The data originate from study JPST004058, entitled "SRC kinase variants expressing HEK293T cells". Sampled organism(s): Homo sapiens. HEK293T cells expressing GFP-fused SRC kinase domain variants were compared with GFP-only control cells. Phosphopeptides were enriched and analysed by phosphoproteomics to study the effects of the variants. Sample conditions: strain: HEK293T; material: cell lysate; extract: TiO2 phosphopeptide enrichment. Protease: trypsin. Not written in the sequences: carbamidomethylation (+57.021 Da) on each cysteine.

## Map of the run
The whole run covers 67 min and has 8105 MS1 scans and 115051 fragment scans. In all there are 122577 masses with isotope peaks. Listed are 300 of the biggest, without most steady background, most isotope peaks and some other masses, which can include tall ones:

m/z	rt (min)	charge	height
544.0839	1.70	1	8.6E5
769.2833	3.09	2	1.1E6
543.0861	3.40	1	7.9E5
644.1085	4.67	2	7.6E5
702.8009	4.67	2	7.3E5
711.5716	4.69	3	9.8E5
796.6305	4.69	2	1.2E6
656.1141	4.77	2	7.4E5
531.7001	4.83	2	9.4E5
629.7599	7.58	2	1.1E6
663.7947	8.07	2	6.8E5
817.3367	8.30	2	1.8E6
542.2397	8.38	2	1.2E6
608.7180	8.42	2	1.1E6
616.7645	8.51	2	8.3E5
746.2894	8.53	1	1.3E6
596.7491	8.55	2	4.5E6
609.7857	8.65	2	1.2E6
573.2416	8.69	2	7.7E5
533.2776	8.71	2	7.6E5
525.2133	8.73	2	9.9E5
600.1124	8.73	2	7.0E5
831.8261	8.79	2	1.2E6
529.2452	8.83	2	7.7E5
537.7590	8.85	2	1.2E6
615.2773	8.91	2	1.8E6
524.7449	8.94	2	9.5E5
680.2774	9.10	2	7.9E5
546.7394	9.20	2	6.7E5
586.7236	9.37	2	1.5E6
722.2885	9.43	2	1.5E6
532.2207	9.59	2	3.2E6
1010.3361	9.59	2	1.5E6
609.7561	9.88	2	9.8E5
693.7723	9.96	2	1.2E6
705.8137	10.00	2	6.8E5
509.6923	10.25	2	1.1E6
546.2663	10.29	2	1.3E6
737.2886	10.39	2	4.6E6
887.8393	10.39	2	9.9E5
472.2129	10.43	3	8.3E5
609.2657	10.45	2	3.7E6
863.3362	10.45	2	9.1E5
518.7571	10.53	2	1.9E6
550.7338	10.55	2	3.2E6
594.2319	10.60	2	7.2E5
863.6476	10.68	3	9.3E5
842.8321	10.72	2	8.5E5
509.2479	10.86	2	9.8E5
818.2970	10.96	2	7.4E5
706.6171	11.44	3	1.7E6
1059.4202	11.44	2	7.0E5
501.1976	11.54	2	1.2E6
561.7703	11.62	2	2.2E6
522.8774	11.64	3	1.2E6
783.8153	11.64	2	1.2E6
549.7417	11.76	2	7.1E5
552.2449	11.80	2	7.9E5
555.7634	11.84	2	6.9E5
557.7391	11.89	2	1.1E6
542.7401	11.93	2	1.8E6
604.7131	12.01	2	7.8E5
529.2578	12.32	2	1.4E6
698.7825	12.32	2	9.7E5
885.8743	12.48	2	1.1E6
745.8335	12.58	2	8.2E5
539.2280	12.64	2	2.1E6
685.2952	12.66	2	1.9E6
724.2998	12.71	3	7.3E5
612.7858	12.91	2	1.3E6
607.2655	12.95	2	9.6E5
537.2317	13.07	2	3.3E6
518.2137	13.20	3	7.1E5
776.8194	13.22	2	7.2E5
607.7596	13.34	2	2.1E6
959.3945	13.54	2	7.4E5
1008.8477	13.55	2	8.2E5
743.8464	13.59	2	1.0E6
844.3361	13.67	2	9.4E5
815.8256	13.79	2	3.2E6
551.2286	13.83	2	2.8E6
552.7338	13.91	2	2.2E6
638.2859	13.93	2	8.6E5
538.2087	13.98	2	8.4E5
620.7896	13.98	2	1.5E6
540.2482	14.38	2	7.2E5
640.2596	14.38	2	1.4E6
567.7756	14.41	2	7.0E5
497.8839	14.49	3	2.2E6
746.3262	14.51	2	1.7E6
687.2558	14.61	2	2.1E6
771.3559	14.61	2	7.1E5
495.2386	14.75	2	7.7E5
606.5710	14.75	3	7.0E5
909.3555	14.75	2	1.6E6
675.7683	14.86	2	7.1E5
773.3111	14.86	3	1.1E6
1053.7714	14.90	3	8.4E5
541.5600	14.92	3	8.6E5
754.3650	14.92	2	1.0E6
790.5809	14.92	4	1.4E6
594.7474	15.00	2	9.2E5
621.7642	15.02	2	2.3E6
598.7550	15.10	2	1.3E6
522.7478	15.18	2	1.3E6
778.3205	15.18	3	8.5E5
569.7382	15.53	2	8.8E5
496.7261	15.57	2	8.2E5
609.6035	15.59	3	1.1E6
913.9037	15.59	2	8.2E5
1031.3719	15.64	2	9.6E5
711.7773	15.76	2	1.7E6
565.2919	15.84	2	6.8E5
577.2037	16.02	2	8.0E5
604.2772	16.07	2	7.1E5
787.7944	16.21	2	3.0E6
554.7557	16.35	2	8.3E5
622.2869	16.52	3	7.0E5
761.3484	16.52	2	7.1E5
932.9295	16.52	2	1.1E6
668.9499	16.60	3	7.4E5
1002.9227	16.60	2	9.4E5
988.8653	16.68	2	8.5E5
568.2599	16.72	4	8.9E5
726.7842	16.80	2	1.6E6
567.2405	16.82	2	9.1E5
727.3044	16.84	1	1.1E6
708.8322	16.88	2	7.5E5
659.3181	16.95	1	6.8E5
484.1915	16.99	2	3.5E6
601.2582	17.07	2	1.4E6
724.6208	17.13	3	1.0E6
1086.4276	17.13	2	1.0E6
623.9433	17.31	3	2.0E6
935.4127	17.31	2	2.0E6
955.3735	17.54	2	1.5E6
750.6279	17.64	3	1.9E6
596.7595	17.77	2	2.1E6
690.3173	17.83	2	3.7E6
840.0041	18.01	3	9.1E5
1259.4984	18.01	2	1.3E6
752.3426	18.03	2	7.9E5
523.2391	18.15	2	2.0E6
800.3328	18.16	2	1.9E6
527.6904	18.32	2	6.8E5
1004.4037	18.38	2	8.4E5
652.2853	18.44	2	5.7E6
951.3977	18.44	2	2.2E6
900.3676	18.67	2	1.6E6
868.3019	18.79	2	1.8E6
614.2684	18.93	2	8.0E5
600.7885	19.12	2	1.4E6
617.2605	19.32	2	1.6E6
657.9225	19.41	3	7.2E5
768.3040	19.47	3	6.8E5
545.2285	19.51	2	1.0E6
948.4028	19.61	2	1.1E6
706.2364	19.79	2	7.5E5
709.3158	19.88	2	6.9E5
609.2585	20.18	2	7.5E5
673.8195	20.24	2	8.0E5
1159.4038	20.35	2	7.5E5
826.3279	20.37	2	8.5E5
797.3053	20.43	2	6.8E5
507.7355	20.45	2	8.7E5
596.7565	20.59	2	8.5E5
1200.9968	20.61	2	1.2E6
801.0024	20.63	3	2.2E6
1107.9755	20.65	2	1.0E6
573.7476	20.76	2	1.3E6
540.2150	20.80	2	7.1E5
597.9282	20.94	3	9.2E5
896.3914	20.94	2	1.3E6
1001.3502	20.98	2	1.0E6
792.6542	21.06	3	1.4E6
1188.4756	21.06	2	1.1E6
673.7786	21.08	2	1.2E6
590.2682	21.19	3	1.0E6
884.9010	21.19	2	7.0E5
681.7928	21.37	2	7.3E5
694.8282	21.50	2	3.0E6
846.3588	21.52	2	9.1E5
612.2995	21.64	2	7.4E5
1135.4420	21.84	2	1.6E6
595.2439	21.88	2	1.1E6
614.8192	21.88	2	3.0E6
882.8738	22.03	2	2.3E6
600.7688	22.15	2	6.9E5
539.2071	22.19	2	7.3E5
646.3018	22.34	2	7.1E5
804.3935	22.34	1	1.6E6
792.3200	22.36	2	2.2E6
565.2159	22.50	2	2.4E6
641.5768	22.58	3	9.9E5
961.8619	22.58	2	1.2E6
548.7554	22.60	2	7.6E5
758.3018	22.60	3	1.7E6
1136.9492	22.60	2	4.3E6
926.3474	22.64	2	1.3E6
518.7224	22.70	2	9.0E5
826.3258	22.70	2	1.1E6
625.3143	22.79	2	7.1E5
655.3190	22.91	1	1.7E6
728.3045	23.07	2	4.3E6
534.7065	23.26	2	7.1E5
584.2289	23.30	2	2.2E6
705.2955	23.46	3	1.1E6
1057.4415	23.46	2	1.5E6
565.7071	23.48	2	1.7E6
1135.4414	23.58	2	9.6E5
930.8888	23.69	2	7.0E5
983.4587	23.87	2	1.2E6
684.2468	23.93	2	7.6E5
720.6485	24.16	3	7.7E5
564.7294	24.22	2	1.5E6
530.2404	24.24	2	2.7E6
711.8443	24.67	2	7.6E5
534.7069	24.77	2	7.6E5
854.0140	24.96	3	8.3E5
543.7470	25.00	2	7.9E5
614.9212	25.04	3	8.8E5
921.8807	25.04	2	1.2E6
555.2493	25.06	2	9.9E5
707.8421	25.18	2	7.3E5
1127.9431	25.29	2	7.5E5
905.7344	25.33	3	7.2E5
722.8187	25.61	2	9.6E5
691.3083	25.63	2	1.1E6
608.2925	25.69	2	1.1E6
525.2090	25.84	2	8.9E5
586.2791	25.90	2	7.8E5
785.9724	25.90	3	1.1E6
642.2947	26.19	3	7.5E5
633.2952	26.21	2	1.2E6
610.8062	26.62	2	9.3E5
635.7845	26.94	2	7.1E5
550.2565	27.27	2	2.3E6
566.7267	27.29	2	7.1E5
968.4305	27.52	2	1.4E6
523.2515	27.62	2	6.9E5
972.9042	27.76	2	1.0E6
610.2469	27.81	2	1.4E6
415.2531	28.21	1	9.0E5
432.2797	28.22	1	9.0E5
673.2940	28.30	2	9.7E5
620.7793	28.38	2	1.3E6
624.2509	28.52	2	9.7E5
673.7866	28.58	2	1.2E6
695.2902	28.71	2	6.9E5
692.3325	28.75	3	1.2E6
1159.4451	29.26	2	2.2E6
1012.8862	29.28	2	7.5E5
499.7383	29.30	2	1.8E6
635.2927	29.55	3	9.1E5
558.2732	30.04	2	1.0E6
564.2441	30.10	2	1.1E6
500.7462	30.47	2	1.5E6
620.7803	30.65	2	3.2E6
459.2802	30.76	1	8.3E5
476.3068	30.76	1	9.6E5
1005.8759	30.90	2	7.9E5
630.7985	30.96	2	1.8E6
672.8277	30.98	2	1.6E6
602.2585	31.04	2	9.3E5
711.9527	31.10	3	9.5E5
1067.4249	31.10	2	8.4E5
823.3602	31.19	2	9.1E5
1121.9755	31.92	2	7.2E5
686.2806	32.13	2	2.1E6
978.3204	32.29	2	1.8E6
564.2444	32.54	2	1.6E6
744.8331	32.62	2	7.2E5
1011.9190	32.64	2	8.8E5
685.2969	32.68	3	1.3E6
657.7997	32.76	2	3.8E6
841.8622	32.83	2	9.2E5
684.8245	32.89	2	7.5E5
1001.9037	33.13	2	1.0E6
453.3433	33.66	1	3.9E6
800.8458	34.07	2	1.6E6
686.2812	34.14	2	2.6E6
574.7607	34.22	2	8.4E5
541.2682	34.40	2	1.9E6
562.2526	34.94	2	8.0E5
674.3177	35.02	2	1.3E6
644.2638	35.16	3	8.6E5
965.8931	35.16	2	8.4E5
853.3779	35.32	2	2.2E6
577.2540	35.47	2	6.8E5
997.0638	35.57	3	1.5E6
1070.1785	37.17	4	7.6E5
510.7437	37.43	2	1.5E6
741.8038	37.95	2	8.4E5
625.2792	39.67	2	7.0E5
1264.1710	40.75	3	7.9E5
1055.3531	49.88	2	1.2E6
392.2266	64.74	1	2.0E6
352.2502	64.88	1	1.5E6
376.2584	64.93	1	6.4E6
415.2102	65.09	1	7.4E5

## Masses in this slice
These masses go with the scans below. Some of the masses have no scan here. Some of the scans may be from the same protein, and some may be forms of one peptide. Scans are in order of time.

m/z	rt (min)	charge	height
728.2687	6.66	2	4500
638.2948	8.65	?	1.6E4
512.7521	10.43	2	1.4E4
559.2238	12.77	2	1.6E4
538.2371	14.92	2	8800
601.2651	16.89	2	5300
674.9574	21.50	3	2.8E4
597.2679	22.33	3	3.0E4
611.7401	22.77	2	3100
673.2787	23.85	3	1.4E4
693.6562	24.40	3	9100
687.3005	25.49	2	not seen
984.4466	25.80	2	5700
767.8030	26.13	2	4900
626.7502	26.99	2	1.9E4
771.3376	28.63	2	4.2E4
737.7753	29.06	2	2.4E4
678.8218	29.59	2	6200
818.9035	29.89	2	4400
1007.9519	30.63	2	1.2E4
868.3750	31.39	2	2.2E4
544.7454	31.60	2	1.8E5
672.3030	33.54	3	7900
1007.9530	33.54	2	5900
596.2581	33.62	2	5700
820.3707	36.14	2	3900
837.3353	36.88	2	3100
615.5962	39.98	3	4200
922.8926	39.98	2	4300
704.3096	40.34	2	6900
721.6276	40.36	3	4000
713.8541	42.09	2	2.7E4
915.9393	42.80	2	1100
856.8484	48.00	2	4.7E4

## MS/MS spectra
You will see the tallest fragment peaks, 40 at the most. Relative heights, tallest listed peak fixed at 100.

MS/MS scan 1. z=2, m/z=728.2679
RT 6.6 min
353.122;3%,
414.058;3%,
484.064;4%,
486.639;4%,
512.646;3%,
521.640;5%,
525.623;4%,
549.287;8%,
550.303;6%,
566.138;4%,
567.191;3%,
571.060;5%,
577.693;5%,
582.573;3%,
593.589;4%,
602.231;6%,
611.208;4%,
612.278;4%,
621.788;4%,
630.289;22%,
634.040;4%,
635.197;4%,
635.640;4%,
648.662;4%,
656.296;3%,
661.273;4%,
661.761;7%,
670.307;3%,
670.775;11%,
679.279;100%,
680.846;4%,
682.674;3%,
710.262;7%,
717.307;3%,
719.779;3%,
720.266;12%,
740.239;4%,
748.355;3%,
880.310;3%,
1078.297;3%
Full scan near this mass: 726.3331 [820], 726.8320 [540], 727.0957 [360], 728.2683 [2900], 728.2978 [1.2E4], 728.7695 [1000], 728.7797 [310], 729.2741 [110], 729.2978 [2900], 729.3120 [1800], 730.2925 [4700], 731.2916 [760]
Ions assigned:
mz,ion
549.287,y5
353.122,b3
611.208,b5
740.239,b6
880.310,b8-H3PO4
679.279,precursor-H3PO4++
Call: GKS(+79.97)EEES(+79.97)AETTK
Match confidence: probable, 85%
Runners-up: nothing close
Source protein: ATP-dependent RNA helicase DDX18 (DDX18, Q9NVP1)

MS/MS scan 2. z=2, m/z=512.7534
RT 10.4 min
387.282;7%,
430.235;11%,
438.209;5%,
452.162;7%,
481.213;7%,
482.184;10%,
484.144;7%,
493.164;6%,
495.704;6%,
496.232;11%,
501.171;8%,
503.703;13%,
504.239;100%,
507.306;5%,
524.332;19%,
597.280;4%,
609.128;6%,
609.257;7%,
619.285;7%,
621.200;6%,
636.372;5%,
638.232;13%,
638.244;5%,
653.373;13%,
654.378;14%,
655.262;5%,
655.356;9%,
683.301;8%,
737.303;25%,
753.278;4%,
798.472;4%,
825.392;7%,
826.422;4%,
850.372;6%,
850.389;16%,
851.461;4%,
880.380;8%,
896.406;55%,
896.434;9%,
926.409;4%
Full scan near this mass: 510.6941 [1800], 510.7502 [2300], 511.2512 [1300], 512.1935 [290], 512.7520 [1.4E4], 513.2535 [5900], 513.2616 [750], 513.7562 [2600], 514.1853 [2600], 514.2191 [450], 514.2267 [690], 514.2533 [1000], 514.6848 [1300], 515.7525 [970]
Ions assigned:
mz,ion
524.332,y4
653.373,y5
896.406,y6
501.171,b3
638.232,b4
737.303,b5
850.389,b6
507.306,y4-NH3
484.144,b3-NH3
621.200,b4-NH3
504.239,precursor-NH3++
Call: KY(+79.97)EHVIR
Match confidence: secure, 99%
Runners-up: nothing close
Source protein: Helicase SRCAP (SRCAP, Q6ZRS2)

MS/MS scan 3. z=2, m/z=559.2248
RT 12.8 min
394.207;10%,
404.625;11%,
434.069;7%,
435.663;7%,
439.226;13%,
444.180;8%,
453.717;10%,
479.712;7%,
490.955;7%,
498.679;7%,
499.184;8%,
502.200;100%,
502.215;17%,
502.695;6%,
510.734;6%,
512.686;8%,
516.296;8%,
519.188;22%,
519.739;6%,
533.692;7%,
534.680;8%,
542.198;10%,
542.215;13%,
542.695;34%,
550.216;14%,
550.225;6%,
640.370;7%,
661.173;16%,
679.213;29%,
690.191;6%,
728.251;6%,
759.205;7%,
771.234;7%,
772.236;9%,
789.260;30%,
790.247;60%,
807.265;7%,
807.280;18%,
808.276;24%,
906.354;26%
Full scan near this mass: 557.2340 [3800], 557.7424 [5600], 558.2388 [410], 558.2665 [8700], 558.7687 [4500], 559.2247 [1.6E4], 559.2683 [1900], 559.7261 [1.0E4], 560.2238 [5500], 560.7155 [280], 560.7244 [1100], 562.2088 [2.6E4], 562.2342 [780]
Ions assigned:
mz,ion
519.188,y3
679.213,y4
807.280,y5
906.354,y6
502.200,y7++
439.226,b4
789.260,y5-H2O
790.247,y5-NH3
550.216,precursor-H2O++
661.173,int. QCY(+79.97)E
728.251,int. PVQCY(+79.97)
Call: NPVQCY(+79.97)EK
Match confidence: secure, 99%
Runners-up: nothing close
Source protein: THO complex subunit 1 (THOC1, Q96FV9)

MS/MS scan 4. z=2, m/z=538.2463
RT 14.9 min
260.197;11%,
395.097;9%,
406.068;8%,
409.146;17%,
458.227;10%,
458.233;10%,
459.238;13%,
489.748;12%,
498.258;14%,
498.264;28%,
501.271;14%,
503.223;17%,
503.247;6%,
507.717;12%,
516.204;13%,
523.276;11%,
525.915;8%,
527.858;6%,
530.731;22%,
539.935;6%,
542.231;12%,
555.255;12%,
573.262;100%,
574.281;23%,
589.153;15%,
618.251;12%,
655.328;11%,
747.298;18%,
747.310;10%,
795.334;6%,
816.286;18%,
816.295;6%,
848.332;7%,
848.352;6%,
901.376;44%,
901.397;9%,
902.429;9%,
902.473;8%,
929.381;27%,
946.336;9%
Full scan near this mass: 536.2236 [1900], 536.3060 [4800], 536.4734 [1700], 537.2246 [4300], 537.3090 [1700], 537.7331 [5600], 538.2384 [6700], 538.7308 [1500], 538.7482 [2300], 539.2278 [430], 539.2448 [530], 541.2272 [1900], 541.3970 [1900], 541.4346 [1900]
Ions assigned:
mz,ion
260.197,y2
503.223,y3
618.251,y4
747.298,y5
848.352,y6
458.233,b4
573.262,b5
816.295,b6
929.381,b7
555.255,b5-H2O
901.376,a7
589.153,int. TEDY(+79.97)
Call: ARTEDY(+79.97)LK
Match confidence: secure, 99%
Runners-up: nothing close
Source protein: Myocardin-related transcription factor A (MRTFA, Q969V6)

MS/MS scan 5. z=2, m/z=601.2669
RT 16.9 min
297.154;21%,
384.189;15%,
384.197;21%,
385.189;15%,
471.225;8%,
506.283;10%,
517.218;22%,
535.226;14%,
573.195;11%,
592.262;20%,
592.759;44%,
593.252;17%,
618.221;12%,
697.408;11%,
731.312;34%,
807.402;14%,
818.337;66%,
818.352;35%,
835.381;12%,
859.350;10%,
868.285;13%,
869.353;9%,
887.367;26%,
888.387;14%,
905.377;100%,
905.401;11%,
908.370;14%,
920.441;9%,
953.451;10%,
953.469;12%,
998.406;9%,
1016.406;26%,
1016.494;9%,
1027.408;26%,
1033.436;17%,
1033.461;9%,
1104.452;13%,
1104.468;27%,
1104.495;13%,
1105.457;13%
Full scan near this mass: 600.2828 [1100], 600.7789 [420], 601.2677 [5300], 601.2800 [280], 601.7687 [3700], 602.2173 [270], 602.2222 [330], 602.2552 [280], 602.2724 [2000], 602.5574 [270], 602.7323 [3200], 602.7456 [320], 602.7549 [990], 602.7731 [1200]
Ions assigned:
mz,ion
618.221,y4
731.312,y5
818.337,y6
905.377,y7
1033.436,y8
517.218,y8++
1104.468,y9
297.154,b3
384.189,b4
471.225,b5
1027.408,b9
887.367,y7-H2O
1016.406,y8-NH3
592.262,precursor-H2O++
592.759,precursor-NH3++
573.195,int. SLY(+79.97)E
Call: PAQSSLY(+79.97)EAR
Match confidence: secure, 99%
Runners-up: nothing close
Source protein: Outer dynein arm-docking complex subunit 2 (ODAD2, Q5T2S8)

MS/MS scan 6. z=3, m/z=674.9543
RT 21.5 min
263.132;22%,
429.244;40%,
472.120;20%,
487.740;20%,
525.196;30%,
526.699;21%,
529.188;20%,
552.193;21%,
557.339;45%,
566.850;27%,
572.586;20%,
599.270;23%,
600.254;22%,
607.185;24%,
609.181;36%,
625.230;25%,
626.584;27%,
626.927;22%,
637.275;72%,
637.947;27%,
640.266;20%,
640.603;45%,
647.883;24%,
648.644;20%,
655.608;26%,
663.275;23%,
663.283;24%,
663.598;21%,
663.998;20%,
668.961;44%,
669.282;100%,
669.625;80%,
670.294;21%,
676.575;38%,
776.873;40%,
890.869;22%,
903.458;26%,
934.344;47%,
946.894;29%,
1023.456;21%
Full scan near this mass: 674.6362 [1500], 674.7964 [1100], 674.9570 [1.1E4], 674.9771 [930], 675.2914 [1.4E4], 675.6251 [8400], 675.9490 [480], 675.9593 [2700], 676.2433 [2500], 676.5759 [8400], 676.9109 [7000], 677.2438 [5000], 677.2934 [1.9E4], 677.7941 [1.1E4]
Ions assigned:
mz,ion
429.244,y4
557.339,y5
903.458,y7
487.740,y8++
472.120,b3
609.181,b4
934.344,b7
525.196,b8++
552.193,b9-NH3++
668.961,precursor-H2O+++
669.282,precursor-NH3+++
Call: NNY(+79.97)HPVEDACWKPGQK
Match confidence: probable, 90%
Runners-up: nothing close
Source protein: DNA ligase 1 (LIG1, P18858)

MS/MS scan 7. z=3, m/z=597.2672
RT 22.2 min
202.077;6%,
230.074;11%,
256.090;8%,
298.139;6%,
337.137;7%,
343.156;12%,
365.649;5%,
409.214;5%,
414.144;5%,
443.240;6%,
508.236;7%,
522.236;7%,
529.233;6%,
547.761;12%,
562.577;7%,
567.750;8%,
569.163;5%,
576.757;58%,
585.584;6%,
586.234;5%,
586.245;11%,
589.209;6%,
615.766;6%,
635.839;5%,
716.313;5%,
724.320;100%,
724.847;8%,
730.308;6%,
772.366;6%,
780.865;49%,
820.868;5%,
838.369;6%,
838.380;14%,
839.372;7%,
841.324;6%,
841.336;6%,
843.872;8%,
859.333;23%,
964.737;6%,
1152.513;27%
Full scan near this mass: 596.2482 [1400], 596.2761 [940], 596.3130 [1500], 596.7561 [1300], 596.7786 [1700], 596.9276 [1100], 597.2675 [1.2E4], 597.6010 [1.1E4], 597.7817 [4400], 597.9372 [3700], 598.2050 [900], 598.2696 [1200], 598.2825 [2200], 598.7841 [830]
Ions assigned:
mz,ion
586.234,y4
337.137,y5++
365.649,y6++
859.333,y7
1152.513,y10
576.757,y10++
724.320,y13++
780.865,y14++
838.380,y15++
230.074,b2
343.156,b3
841.324,y7-H2O
567.750,y10-H2O++
522.236,b10-NH3++
Call: NDIASHPPVEGSY(+79.97)APR
Match confidence: secure, 99%
Runners-up: nothing close
Source protein: Staphylococcal nuclease domain-containing protein 1 (SND1, Q7KZF4)

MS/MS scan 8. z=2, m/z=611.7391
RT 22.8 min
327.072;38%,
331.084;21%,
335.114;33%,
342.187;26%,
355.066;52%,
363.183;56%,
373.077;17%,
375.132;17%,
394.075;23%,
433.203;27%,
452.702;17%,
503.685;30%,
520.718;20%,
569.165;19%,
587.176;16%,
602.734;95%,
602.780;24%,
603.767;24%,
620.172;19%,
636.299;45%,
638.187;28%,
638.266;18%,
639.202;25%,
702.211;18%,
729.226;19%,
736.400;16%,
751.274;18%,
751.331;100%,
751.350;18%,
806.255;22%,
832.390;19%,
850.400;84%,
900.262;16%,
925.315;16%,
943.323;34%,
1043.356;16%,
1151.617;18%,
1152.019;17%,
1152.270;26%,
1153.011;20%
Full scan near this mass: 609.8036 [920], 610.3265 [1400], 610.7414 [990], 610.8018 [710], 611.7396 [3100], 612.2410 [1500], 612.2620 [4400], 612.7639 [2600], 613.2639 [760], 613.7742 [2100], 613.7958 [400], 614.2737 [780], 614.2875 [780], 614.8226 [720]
Ions assigned:
mz,ion
363.183,y3
636.299,y5
751.331,y6
850.400,y7
373.077,b2
587.176,b4
832.390,y7-H2O
355.066,b2-H2O
569.165,b4-H2O
943.323,b7-H2O
602.734,precursor-H2O++
375.132,int. VDC
Call: EY(+79.97)VDCLTDK
Match confidence: secure, 99%
Runners-up: nothing close
Source protein: Interferon-related developmental regulator 2 (IFRD2, Q12894)

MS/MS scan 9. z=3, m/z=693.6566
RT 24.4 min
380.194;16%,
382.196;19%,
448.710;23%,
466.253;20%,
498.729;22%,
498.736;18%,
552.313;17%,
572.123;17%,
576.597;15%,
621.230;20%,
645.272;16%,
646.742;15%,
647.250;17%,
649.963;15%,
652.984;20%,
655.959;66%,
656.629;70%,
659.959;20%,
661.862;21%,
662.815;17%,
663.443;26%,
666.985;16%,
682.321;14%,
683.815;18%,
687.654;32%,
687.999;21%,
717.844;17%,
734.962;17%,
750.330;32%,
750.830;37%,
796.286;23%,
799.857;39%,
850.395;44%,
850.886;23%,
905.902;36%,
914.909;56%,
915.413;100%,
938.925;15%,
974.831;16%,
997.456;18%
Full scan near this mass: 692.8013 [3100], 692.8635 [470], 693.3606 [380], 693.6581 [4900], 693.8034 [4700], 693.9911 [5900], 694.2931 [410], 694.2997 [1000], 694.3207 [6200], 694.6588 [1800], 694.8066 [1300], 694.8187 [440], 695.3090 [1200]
Ions assigned:
mz,ion
645.272,y4
498.736,y7++
750.330,y12++
799.857,y13++
850.395,y14++
914.909,y15++
655.959,y16+++
380.194,b3
717.844,b13++
683.815,y11-H2O++
905.902,y15-H2O++
687.654,precursor-H2O+++
750.830,y12++ iso1
915.413,y15++ iso1
Call: LHETVDATSETHIY(+79.97)QVR
Match confidence: probable, 90%
Runners-up: nothing close
Source protein: Cleavage and polyadenylation specificity factor subunit 2 (CPSF2, Q9P2I0)

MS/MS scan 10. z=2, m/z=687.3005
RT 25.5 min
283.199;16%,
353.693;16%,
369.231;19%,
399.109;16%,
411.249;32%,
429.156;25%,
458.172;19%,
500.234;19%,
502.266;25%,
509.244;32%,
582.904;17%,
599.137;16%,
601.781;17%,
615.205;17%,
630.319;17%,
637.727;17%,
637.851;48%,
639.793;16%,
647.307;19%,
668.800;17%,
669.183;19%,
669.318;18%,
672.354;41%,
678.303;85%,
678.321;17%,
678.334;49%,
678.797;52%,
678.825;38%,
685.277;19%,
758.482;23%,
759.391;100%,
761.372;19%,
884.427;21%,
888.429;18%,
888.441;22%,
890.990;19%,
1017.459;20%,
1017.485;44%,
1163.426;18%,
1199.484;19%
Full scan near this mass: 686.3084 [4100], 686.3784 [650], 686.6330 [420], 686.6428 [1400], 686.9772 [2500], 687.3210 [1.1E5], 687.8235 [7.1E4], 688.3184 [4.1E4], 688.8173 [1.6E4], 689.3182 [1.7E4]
Ions assigned:
mz,ion
411.249,y3
672.354,y5
759.391,y6
888.429,y7
1017.485,y8
509.244,y8++
615.205,b4
1199.484,b9
500.234,y8-H2O++
458.172,a3
678.303,precursor-H2O++
678.797,precursor-NH3++
Call: Y(+79.97)LEESNFVHR
Match confidence: secure, 99%
Runners-up: nothing close
Source protein: Tyrosine-protein kinase SYK (SYK, P43405)

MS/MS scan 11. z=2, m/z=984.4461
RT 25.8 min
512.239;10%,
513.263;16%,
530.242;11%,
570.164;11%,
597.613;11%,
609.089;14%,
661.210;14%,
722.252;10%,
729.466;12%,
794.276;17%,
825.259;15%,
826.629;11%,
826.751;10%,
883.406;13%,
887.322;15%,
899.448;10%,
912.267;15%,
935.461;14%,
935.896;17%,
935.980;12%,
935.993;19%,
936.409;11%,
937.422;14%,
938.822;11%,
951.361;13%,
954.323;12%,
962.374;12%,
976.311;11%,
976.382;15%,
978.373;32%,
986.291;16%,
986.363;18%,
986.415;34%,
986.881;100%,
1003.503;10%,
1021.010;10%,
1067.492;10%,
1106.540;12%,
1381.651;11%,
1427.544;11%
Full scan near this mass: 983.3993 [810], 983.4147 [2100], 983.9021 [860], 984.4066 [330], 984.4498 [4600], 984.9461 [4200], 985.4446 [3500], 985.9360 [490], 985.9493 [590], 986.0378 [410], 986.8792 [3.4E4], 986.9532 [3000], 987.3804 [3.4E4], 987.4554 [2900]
Ions assigned:
mz,ion
1106.540,y9
1427.544,b15
935.461,precursor-H3PO4++
Call: SSSQSGSGPSSPDS(+79.97)VLRPR
Match confidence: outside chance, 20%
Runners-up: SSSQSGSGPSS(+79.97)PDSVLRPR (outside chance, 15%); S(+79.97)SSQSGSGPSSPDSVLRPR (outside chance, 5%); SSSQSGSGPS(+79.97)SPDSVLRPR (outside chance, 5%)
The doubt is over which residue is modified.
Source protein: Leucine-rich repeat and calponin homology domain-containing protein 4 (LRCH4, O75427), if the peptide is right

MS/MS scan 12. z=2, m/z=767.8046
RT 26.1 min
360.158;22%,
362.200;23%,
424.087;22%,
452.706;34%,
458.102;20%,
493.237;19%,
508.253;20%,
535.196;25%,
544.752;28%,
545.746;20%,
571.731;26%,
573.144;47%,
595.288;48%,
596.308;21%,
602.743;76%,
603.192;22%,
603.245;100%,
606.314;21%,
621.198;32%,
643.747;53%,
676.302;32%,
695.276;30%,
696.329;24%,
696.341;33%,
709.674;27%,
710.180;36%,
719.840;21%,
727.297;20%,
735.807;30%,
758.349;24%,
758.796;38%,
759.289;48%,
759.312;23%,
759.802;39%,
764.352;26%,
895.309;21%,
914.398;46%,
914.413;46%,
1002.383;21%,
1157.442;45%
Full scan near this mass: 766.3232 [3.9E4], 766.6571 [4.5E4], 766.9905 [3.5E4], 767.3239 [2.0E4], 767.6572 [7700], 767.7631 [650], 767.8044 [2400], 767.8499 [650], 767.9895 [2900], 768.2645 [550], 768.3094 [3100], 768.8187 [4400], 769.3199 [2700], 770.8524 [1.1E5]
Ions assigned:
mz,ion
508.253,y4
595.288,y5
696.329,y6
914.413,y8
1157.442,y9
643.747,y10++
621.198,b4
360.158,b3-H2O
603.192,b4-H2O
735.807,precursor-CH4SO++
758.796,precursor-H2O++
759.289,precursor-NH3++
Call: FTEY(+79.97)SMTSSVM(+15.99)R
Match confidence: secure, 99%
Runners-up: nothing close
Source protein: Protein LTV1 homolog (LTV1, Q96GA3)

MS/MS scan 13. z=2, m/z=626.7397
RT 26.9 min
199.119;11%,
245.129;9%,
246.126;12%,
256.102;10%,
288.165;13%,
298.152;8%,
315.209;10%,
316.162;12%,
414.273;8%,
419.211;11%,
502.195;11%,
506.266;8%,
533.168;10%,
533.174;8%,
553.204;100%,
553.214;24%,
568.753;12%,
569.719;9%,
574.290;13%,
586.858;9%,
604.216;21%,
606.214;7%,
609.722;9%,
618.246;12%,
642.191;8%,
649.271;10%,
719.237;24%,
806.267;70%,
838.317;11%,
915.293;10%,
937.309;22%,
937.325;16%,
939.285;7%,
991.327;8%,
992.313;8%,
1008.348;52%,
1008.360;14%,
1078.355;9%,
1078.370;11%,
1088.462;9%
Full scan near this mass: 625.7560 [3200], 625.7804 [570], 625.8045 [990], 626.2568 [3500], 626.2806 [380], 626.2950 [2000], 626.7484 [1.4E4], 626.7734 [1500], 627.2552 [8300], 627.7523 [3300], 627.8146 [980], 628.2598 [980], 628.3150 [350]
Ions assigned:
mz,ion
533.174,y3
604.216,y4
719.237,y5
806.267,y6
937.309,y7
1008.348,y8
553.204,y9++
245.129,b2
316.162,b3
1078.355,b9
991.327,y8-NH3
298.152,b3-H2O
502.195,int. PAMSD
Call: FPAMSDAY(+79.97)DR
Match confidence: secure, 99%
Runners-up: nothing close
Source protein: Purine nucleoside phosphorylase (PNP, P00491)

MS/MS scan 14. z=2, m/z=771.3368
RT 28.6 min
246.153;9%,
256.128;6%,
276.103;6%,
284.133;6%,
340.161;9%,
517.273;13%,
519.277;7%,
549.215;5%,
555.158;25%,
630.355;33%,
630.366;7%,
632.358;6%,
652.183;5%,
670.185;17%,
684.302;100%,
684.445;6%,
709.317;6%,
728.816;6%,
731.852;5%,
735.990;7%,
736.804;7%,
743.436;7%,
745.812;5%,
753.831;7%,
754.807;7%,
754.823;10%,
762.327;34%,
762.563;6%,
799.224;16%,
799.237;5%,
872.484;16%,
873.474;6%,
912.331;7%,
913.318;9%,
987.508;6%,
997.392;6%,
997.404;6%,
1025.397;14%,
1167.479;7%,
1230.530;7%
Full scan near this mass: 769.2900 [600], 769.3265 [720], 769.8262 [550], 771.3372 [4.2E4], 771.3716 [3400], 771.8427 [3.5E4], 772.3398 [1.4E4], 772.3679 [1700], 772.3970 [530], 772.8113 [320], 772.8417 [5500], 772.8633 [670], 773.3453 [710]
Ions assigned:
mz,ion
246.153,y2
517.273,y5
630.355,y6
743.436,y7
872.484,y8
987.508,y9
1230.530,y10
684.302,y11++
555.158,b4
670.185,b5
799.224,b6
1025.397,b8
1167.479,b10
652.183,b5-H2O
284.133,a3
997.404,a8
762.327,precursor-H2O++
Call: SSHY(+79.97)DELLAAEAR
Match confidence: secure, 99%
Runners-up: nothing close
Source protein: Staphylococcal nuclease domain-containing protein 1 (SND1, Q7KZF4)

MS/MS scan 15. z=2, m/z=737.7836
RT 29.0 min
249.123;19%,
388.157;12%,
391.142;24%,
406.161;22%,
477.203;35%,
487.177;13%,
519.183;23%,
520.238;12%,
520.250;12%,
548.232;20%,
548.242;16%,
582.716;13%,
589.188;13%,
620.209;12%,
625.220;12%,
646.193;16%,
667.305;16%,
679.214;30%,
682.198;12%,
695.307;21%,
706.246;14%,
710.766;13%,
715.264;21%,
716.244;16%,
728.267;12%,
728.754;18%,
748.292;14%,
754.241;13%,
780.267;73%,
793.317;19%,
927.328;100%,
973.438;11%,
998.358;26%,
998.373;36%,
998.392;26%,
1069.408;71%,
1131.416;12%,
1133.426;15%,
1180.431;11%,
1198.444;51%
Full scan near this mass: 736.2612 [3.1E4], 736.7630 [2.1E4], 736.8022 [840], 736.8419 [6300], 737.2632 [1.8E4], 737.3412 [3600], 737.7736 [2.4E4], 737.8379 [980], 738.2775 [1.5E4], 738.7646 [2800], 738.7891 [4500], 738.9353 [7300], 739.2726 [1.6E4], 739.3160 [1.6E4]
Ions assigned:
mz,ion
519.183,y3
679.214,y4
780.267,y5
927.328,y6
998.373,y7
1069.408,y8
1198.444,y9
406.161,b3
477.203,b4
548.232,b5
695.307,b6
1180.431,y9-H2O
388.157,b3-H2O
249.123,a2
520.238,a5
667.305,a6
Call: FEEAAFTCEY(+79.97)K
Match confidence: secure, 99%
Runners-up: nothing close
Source protein: DNA ligase 1 (LIG1, P18858)

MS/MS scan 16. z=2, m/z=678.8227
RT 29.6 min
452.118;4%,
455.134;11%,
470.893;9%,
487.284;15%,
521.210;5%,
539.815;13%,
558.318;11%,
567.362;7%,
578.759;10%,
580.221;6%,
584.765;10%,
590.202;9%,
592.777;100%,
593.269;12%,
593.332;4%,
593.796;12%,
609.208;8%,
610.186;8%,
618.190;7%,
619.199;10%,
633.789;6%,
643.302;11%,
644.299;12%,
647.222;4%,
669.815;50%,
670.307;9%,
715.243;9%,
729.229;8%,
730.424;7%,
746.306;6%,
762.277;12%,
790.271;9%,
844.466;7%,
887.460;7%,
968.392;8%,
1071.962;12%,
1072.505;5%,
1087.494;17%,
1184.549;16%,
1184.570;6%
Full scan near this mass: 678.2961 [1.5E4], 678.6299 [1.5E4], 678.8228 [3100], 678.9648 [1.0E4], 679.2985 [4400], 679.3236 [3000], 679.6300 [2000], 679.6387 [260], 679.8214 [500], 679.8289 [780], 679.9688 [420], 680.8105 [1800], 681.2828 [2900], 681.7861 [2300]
Ions assigned:
mz,ion
567.362,y5
730.424,y6
844.466,y7
1087.494,y8
1184.549,y9
592.777,y9++
643.302,y10++
609.208,b5-H2O
610.186,b5-NH3
968.392,b8-H2O
669.815,precursor-H2O++
670.307,precursor-NH3++
455.134,int. PY(+79.97)N
715.243,int. PY(+79.97)NYP
Call: ATPY(+79.97)NYPVPVR
Match confidence: secure, 99%
Runners-up: nothing close
Source protein: NADH dehydrogenase [ubiquinone] 1 alpha subcomplex subunit 3 (NDUFA3, O95167)

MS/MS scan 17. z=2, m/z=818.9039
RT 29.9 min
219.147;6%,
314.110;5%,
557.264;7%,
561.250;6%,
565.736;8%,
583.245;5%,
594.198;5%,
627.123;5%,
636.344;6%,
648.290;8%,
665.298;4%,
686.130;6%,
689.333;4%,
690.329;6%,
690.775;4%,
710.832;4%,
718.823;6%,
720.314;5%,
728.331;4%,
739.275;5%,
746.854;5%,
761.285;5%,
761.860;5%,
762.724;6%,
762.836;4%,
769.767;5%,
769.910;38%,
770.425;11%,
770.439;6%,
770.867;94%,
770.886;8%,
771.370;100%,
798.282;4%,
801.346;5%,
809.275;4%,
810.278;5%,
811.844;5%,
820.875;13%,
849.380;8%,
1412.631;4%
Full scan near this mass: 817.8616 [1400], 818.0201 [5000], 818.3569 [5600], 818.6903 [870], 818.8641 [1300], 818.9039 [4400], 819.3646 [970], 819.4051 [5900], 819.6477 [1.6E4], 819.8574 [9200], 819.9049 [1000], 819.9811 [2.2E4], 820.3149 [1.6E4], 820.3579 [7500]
Ions assigned:
mz,ion
849.380,b7
769.910,precursor-H3PO4++
Call: T(+79.97)VSPDRLELEAAQK
Match confidence: uncertain, 45%
Runners-up: TVS(+79.97)PDRLELEAAQK (outside chance, 15%)
The doubt is over which residue is modified.
Source protein: Importin subunit beta-1 (KPNB1, Q14974), if the peptide is right

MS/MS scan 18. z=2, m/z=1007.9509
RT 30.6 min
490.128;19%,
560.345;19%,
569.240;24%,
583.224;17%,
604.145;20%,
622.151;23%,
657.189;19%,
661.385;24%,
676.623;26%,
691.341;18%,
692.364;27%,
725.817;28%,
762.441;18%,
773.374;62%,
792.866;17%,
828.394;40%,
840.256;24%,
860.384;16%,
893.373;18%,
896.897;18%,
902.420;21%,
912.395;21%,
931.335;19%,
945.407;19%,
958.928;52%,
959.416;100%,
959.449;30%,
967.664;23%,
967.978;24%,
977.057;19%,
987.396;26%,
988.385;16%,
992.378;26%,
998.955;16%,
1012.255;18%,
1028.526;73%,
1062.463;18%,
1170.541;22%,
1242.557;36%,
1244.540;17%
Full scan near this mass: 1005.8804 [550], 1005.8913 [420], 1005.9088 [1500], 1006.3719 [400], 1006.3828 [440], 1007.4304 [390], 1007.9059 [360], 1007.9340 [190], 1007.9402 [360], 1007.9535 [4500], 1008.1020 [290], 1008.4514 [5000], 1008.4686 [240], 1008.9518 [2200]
Ions assigned:
mz,ion
691.341,y6
828.394,y7
1028.526,y9
987.396,b8
657.189,b5-H2O
860.384,b15-H2O++
998.955,precursor-H2O++
Call: TSQDY(+79.97)QALTVHDNLAMK
Match confidence: outside chance, 35%
Runners-up: TS(+79.97)QDYQALTVHDNLAMK (outside chance, 10%); T(+79.97)SQDYQALTVHDNLAMK (outside chance, 10%)
The doubt is over which residue is modified.
Source protein: Condensin complex subunit 3 (NCAPG, Q9BPX3), if the peptide is right

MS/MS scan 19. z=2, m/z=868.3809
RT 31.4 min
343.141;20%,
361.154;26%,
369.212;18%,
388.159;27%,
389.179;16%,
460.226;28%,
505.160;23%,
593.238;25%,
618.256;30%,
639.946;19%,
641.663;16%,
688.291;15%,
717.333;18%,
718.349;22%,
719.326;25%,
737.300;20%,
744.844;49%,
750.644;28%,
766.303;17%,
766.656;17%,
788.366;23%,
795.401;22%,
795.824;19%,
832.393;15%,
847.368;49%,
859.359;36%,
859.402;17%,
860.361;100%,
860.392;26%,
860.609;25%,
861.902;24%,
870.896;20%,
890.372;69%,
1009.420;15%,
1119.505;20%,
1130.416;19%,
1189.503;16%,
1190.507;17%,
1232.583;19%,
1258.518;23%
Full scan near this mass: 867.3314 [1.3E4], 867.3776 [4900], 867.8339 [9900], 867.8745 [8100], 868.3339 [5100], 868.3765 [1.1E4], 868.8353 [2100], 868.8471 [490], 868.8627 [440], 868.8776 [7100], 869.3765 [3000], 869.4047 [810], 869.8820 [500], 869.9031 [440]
Ions assigned:
mz,ion
505.160,y3
618.256,y4
717.333,y5
1189.503,y9
688.291,y11++
744.844,y12++
788.366,y13++
361.154,b3
460.226,b4
847.368,b7
1009.420,y8-NH3
1258.518,y10-H2O
343.141,b3-H2O
859.359,precursor-H2O++
1190.507,y9 iso1
Call: CSIVSYHGN(+0.98)VLY(+79.97)DK
Match confidence: uncertain, 55%
Runners-up: nothing close
Source protein: Apoptosis-enhancing nuclease (AEN, Q8WTP8), if the peptide is right

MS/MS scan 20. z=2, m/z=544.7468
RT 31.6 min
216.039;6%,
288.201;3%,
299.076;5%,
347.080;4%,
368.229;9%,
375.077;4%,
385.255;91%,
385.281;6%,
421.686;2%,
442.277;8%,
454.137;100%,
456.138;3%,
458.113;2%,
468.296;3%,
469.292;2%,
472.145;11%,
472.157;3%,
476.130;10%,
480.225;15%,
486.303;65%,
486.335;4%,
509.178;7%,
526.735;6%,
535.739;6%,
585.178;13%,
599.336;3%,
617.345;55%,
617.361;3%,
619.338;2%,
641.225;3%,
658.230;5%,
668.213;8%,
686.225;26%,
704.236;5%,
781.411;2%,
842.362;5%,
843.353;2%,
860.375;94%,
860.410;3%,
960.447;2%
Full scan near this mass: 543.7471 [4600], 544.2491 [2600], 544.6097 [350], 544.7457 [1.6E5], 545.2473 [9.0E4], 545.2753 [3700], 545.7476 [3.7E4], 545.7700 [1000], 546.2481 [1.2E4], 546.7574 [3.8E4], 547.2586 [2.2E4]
Ions assigned:
mz,ion
288.201,y2
385.255,y3
486.303,y4
617.345,y5
860.375,y6
480.225,y7++
472.145,b3
704.236,b5
368.229,y3-NH3
468.296,y4-H2O
599.336,y5-H2O
842.362,y6-H2O
843.353,y6-NH3
421.686,y6-H2O++
454.137,b3-H2O
585.178,b4-H2O
686.225,b5-H2O
535.739,precursor-H2O++
347.080,int. Y(+79.97)M-CO
375.077,int. Y(+79.97)M
Call: EVY(+79.97)MTPLR
Match confidence: secure, 99%
Runners-up: nothing close
Source protein: Condensin complex subunit 3 (NCAPG, Q9BPX3)

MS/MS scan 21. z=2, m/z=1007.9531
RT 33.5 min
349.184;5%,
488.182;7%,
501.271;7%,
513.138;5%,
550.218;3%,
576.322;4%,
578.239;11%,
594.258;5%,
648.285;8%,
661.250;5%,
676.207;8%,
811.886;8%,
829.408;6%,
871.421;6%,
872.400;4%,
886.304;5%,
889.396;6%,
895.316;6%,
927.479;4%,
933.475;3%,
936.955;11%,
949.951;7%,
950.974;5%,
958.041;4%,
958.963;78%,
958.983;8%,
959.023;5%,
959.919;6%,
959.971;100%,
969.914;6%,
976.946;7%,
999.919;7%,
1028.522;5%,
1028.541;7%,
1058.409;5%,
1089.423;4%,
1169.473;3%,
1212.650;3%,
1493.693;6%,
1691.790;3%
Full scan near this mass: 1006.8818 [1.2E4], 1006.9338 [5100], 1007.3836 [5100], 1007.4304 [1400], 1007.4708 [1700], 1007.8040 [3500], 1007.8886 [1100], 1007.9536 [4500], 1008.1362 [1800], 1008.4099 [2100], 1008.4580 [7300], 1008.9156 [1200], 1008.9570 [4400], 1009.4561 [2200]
Ions assigned:
mz,ion
576.322,y5
927.479,y8
1028.522,y9
1212.650,y11
958.963,precursor-H3PO4++
Call: T(+79.97)SQDYQALTVHDNLAMK
Match confidence: uncertain, 45%
Runners-up: TSQDY(+79.97)QALTVHDNLAMK (outside chance, 20%); TS(+79.97)QDYQALTVHDNLAMK (outside chance, 20%)
The doubt is over which residue is modified.
Source protein: Condensin complex subunit 3 (NCAPG, Q9BPX3)

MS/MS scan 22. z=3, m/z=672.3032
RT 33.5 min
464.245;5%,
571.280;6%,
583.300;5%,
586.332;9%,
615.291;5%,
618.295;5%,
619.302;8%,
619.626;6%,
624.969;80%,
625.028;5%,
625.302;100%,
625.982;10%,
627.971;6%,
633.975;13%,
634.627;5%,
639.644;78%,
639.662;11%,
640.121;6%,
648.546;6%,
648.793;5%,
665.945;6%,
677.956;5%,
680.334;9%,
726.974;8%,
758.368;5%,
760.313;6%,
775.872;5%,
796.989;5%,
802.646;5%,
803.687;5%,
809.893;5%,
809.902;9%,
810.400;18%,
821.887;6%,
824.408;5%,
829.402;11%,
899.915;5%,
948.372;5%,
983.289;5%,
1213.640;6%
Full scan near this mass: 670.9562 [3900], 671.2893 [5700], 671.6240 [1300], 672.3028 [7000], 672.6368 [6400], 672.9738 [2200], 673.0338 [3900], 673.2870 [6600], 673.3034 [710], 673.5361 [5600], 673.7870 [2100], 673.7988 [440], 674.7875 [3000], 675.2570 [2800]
Ions assigned:
mz,ion
464.245,y8++
809.902,y14++
810.400,y7-H2O
639.644,precursor-H3PO4+++
Call: TS(+79.97)QDYQALTVHDNLAMK
Match confidence: outside chance, 15%
Runners-up: TSQDYQALT(+79.97)VHDNLAMK (outside chance, 15%); TSQDY(+79.97)QALTVHDNLAMK (outside chance, 15%); T(+79.97)SQDYQALTVHDNLAMK (outside chance, 15%)
The doubt is over which residue is modified.
Source protein: Condensin complex subunit 3 (NCAPG, Q9BPX3), if the peptide is right

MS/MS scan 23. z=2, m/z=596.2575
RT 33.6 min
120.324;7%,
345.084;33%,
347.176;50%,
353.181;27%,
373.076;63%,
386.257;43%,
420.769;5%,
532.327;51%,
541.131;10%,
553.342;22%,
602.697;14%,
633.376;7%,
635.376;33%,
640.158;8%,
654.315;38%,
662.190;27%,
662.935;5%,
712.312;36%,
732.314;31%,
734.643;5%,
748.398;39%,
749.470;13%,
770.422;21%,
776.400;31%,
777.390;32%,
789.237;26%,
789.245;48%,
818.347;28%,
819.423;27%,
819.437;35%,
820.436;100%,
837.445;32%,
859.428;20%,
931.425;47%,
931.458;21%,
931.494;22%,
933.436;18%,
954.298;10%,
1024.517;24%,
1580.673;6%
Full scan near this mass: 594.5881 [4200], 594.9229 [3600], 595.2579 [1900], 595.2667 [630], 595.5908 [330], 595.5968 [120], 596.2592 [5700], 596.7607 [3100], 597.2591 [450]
Ions assigned:
mz,ion
532.327,y4
633.376,y5
748.398,y6
819.437,y7
373.076,b2
931.458,y8-NH3
541.131,b4-H2O
789.245,b6-H2O
345.084,a2
Call: Y(+79.97)EADTFLPR
Match confidence: secure, 99%
Runners-up: nothing close
Source protein: Helicase SRCAP (SRCAP, Q6ZRS2)

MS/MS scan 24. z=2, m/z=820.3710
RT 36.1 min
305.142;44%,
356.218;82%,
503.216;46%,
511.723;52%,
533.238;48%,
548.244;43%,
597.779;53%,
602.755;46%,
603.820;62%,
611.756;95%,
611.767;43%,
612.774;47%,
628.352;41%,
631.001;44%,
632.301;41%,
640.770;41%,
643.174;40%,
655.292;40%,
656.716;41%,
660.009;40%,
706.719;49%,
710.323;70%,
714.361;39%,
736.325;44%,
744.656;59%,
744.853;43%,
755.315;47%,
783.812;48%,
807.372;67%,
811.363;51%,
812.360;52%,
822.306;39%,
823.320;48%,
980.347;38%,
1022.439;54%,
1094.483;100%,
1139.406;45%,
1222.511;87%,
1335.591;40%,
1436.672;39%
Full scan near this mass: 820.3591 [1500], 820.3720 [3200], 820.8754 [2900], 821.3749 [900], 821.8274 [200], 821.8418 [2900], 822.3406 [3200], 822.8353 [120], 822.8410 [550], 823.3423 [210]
Ions assigned:
mz,ion
305.142,y3
822.306,b6
1022.439,b8
511.723,b8++
1222.511,b10
611.756,b10++
1335.591,b11
1436.672,b12
503.216,b8-NH3++
602.755,b10-H2O++
710.323,b12-NH3++
811.363,precursor-H2O++
Call: AY(+79.97)HEQLTVAEITNA
Match confidence: uncertain, 40%
Runners-up: nothing close
Source protein: Tubulin alpha-1C chain (TUBA1C, Q9BQE3), if the peptide is right

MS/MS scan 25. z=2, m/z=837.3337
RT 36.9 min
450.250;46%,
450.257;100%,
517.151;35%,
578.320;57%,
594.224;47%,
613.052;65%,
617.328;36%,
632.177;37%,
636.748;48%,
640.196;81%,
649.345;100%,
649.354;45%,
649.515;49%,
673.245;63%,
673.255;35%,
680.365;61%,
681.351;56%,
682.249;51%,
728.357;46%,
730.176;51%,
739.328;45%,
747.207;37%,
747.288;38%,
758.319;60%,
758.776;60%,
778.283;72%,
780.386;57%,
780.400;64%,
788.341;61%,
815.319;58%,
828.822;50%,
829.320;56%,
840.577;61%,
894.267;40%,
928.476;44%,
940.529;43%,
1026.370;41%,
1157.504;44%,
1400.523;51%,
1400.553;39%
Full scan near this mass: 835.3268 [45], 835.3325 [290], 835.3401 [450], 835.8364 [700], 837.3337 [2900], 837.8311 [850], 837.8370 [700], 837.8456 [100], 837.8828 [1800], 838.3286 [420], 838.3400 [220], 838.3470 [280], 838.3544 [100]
Ions assigned:
mz,ion
450.257,y4
578.320,y5
649.354,y6
780.386,y7
1157.504,y10
1400.553,y11
517.151,b3
632.177,b4
747.207,b5
894.267,b6
788.341,precursor-H3PO4++
828.822,precursor-NH3++
829.320,precursor-NH3++ iso1
Call: CLY(+79.97)DDFMAQTTTK
Match confidence: secure, 99%
Runners-up: nothing close
Source protein: Helicase SRCAP (SRCAP, Q6ZRS2)

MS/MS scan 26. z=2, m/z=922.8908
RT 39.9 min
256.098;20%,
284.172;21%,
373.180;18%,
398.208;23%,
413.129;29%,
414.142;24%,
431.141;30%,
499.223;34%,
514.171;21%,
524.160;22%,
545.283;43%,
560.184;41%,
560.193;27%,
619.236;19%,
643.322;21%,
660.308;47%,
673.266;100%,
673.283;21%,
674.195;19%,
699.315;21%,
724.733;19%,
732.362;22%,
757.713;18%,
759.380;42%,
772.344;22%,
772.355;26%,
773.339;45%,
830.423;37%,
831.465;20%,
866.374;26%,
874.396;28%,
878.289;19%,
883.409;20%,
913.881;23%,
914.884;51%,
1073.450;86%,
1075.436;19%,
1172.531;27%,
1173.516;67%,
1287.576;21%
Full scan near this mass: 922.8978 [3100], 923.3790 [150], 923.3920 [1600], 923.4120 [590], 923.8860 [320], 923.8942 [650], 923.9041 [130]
Ions assigned:
mz,ion
284.172,y2
398.208,y3
545.283,y4
660.308,y5
759.380,y6
830.423,y7
1073.450,y8
1172.531,y9
431.141,b4
560.184,b5
673.266,b6
772.344,b7
699.315,y11-NH3++
413.129,b4-H2O
913.881,precursor-H2O++
414.142,int. VY(+79.97)A
Call: DGEEEIVY(+79.97)AVDFNHK
Match confidence: secure, 99%
Runners-up: nothing close
Source protein: Cleavage and polyadenylation specificity factor subunit 2 (CPSF2, Q9P2I0)

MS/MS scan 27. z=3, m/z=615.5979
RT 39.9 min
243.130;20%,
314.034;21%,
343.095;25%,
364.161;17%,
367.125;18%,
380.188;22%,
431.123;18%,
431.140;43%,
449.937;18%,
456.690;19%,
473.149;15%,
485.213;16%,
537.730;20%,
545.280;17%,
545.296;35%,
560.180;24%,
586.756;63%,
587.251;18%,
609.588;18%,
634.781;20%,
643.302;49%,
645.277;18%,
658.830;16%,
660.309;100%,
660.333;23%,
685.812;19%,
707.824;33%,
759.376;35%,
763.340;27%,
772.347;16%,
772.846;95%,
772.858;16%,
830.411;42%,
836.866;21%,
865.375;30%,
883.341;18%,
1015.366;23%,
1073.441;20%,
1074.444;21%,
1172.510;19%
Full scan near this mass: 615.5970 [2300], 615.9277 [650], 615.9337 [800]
The same neutral mass as scan 26, in a different charge state and at about the same time. The peaks in common include scan 26's b4, b5, y4, y5, y6, y7, y8 and y9.
Ions assigned:
mz,ion
545.280,y4
660.309,y5
759.376,y6
380.188,y6++
830.411,y7
1073.441,y8
1172.510,y9
586.756,y9++
643.302,y10++
707.824,y11++
836.866,y13++
865.375,y14++
431.140,b4
560.180,b5
1015.366,b8
634.781,y10-NH3++
763.340,y12-H2O++
609.588,precursor-H2O+++
1074.444,y8 iso1
Call: DGEEEIVY(+79.97)AVDFNHK
Match confidence: secure, 99%
Runners-up: nothing close
Source protein: Cleavage and polyadenylation specificity factor subunit 2 (CPSF2, Q9P2I0)

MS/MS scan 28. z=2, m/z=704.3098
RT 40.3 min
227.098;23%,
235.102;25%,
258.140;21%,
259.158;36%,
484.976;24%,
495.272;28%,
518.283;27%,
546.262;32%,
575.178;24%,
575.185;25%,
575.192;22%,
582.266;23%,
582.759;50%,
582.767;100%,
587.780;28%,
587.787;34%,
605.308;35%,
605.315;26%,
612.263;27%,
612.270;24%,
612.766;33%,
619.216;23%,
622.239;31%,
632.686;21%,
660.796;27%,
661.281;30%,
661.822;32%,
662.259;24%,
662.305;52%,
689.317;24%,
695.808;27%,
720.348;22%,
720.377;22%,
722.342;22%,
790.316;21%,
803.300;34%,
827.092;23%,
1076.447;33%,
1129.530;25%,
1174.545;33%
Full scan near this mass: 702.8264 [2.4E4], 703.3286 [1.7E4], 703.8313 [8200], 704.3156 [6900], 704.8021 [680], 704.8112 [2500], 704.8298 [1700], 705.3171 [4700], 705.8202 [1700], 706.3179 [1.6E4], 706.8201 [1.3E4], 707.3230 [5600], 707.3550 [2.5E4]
Ions assigned:
mz,ion
518.283,y4
605.315,y5
720.348,y6
1076.447,y8
612.263,y9++
660.796,y10++
575.192,b4
803.300,b6
258.140,y2-H2O
695.808,precursor-NH3++
619.216,int. FY(+79.97)LD
612.766,y9++ iso1
Call: SPFY(+79.97)LDSLEEK
Match confidence: secure, 99%
Runners-up: nothing close
Source protein: Helicase SRCAP (SRCAP, Q6ZRS2)

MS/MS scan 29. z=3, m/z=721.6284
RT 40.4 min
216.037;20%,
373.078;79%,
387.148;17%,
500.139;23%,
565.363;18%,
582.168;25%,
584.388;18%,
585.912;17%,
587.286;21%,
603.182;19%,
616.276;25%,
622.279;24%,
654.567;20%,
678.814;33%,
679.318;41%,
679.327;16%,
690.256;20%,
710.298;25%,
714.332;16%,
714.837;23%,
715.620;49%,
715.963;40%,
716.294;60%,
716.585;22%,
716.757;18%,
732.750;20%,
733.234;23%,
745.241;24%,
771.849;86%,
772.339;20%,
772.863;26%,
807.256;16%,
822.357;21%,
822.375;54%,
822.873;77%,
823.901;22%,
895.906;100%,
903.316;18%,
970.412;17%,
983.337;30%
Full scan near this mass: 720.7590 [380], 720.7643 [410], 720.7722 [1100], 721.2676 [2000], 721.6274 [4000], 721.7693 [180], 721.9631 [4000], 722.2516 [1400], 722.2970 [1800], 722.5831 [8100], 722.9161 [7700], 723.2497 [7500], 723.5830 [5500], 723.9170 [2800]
Ions assigned:
mz,ion
970.412,y8
622.279,y10++
678.814,y11++
714.332,y12++
771.849,y13++
822.375,y14++
895.906,y15++
373.078,b2
807.256,b6
603.182,b4-H2O
715.620,precursor-H2O+++
715.963,precursor-NH3+++
679.318,y11++ iso1
714.837,y12++ iso1
716.294,precursor-NH3+++ iso1
822.873,y14++ iso1
Call: Y(+79.97)EFTDALLCHDDELEGR
Match confidence: probable, 90%
Runners-up: nothing close
Source protein: Prolyl 3-hydroxylase OGFOD1 (OGFOD1, Q8N543)

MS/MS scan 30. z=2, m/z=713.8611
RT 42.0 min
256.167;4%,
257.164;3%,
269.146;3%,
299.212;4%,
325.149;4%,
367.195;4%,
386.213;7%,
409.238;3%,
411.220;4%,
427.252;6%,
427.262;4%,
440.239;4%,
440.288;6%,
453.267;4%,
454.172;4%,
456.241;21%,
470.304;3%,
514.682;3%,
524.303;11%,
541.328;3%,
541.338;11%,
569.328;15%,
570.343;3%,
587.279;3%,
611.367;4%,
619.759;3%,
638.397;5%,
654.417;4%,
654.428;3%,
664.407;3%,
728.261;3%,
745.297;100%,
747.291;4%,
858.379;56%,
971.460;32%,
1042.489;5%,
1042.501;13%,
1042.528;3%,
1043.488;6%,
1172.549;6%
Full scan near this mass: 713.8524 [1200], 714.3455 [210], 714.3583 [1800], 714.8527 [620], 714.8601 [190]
Ions assigned:
mz,ion
745.297,y5
858.379,y6
971.460,y7
1042.501,y8
256.167,b3
456.241,b5
569.328,b6
728.261,y5-NH3
367.195,b4-H2O
664.407,b7-H2O
541.338,a6
454.172,int. LPY(+79.97)
Call: AALEALLPY(+79.97)TER
Match confidence: probable, 90%
Runners-up: nothing close
Source protein: Transducin beta-like protein 3 (TBL3, Q12788)

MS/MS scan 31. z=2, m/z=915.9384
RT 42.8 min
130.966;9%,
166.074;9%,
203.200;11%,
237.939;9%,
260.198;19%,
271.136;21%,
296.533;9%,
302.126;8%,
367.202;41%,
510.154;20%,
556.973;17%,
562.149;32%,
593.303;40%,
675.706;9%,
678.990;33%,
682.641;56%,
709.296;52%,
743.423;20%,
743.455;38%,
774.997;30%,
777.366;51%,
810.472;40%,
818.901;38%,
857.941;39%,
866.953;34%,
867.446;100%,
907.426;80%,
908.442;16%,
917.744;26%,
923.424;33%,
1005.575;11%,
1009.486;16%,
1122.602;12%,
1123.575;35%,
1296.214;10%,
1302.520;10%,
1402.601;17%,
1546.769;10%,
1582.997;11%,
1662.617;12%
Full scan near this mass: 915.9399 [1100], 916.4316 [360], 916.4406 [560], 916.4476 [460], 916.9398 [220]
Ions assigned:
mz,ion
260.198,y2
908.442,y8
1009.486,y9
1122.602,y10
709.296,b6
923.424,b8
1302.520,b11
810.472,y8-H3PO4
866.953,precursor-H3PO4++
907.426,precursor-NH3++
Call: AKNS(+79.97)DLLTS(+79.97)PDVGLLK
Match confidence: probable, 90%
Runners-up: nothing close
Source protein: Transcription factor Jun (JUN, P05412)

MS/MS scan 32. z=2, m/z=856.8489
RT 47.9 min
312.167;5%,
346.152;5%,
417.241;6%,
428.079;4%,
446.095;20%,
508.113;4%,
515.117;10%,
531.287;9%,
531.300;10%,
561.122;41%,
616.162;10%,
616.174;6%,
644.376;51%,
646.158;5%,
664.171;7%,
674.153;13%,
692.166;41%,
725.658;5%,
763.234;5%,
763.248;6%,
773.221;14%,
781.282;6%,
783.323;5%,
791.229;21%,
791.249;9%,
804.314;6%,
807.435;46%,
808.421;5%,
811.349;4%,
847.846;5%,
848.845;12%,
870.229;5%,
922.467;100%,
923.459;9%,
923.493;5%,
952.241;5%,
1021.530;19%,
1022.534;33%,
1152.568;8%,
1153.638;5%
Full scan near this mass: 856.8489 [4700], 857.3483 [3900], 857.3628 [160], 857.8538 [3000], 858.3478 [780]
Ions assigned:
mz,ion
417.241,y3
531.287,y4
644.376,y5
807.435,y6
922.467,y7
1021.530,y8
1152.568,y9
446.095,b3
561.122,b4
692.166,b5
791.229,b6
674.153,b5-H2O
773.221,b6-H2O
664.171,a5
763.234,a6
847.846,precursor-H2O++
Call: SDY(+79.97)DMVDYLNELR
Match confidence: secure, 99%
Runners-up: nothing close
Source protein: Importin subunit beta-1 (KPNB1, Q14974)

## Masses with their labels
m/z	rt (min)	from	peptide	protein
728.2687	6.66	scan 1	GKS(+79.97)EEES(+79.97)AETTK	DDX18
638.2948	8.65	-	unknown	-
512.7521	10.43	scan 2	KY(+79.97)EHVIR	SRCAP
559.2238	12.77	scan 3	NPVQCY(+79.97)EK	THOC1
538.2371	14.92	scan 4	ARTEDY(+79.97)LK	MRTFA
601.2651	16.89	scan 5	PAQSSLY(+79.97)EAR	ODAD2
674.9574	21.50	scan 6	NNY(+79.97)HPVEDACWKPGQK	LIG1
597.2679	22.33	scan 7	NDIASHPPVEGSY(+79.97)APR	SND1
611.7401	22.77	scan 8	EY(+79.97)VDCLTDK	IFRD2
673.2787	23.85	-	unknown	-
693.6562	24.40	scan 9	LHETVDATSETHIY(+79.97)QVR	CPSF2
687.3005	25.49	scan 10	Y(+79.97)LEESNFVHR	SYK
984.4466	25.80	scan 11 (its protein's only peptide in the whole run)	SSSQSGSGPSSPDS(+79.97)VLRPR (only a guess)	LRCH4, if the peptide is right (rests on one peptide)
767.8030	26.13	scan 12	FTEY(+79.97)SMTSSVM(+15.99)R	LTV1
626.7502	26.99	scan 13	FPAMSDAY(+79.97)DR	PNP
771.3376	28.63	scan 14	SSHY(+79.97)DELLAAEAR	SND1
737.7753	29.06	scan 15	FEEAAFTCEY(+79.97)K	LIG1
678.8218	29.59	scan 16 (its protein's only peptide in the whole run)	ATPY(+79.97)NYPVPVR	NDUFA3 (rests on one peptide)
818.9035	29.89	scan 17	T(+79.97)VSPDRLELEAAQK (only a guess)	KPNB1, if the peptide is right
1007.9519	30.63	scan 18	TSQDY(+79.97)QALTVHDNLAMK (only a guess)	NCAPG, if the peptide is right
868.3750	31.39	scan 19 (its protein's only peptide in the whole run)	CSIVSYHGN(+0.98)VLY(+79.97)DK (uncertain)	AEN, if the peptide is right (rests on one peptide)
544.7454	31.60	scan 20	EVY(+79.97)MTPLR	NCAPG
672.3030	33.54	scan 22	TS(+79.97)QDYQALTVHDNLAMK (only a guess)	NCAPG, if the peptide is right
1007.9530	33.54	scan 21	T(+79.97)SQDYQALTVHDNLAMK (site uncertain)	NCAPG
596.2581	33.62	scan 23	Y(+79.97)EADTFLPR	SRCAP
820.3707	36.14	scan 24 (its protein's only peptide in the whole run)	AY(+79.97)HEQLTVAEITNA (only a guess)	TUBA1C, if the peptide is right (rests on one peptide)
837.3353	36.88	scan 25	CLY(+79.97)DDFMAQTTTK	SRCAP
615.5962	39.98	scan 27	DGEEEIVY(+79.97)AVDFNHK	CPSF2
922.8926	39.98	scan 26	DGEEEIVY(+79.97)AVDFNHK	CPSF2
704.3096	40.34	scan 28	SPFY(+79.97)LDSLEEK	SRCAP
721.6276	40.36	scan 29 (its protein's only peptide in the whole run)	Y(+79.97)EFTDALLCHDDELEGR	OGFOD1 (rests on one peptide)
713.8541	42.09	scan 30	AALEALLPY(+79.97)TER	TBL3
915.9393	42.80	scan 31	AKNS(+79.97)DLLTS(+79.97)PDVGLLK	JUN
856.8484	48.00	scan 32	SDY(+79.97)DMVDYLNELR	KPNB1

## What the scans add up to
- Scans 2, 23, 25 and 28: 4 peptides of Helicase SRCAP (SRCAP, Q6ZRS2). These scans cover residues 852-858, 867-879, 958-966 and 1882-1892 of its 3230 residues.
- Scans 6 and 15: 2 peptides of DNA ligase 1 (LIG1, P18858). These scans cover residues 271-286 and 558-568 of its 919 residues.
- Scans 7 and 14: 2 peptides of Staphylococcal nuclease domain-containing protein 1 (SND1, Q7KZF4). These scans cover residues 473-485 and 716-731 of its 910 residues.
- Scans 9, 26 and 27: 2 peptides of Cleavage and polyadenylation specificity factor subunit 2 (CPSF2, Q9P2I0). These scans cover residues 165-179 and 593-609 of its 782 residues.
- Scans 20 and 21: 2 peptides of Condensin complex subunit 3 (NCAPG, Q9BPX3). These scans cover residues 817-833 and 927-934 of its 1015 residues. Scans 18 and 22 may belong here too.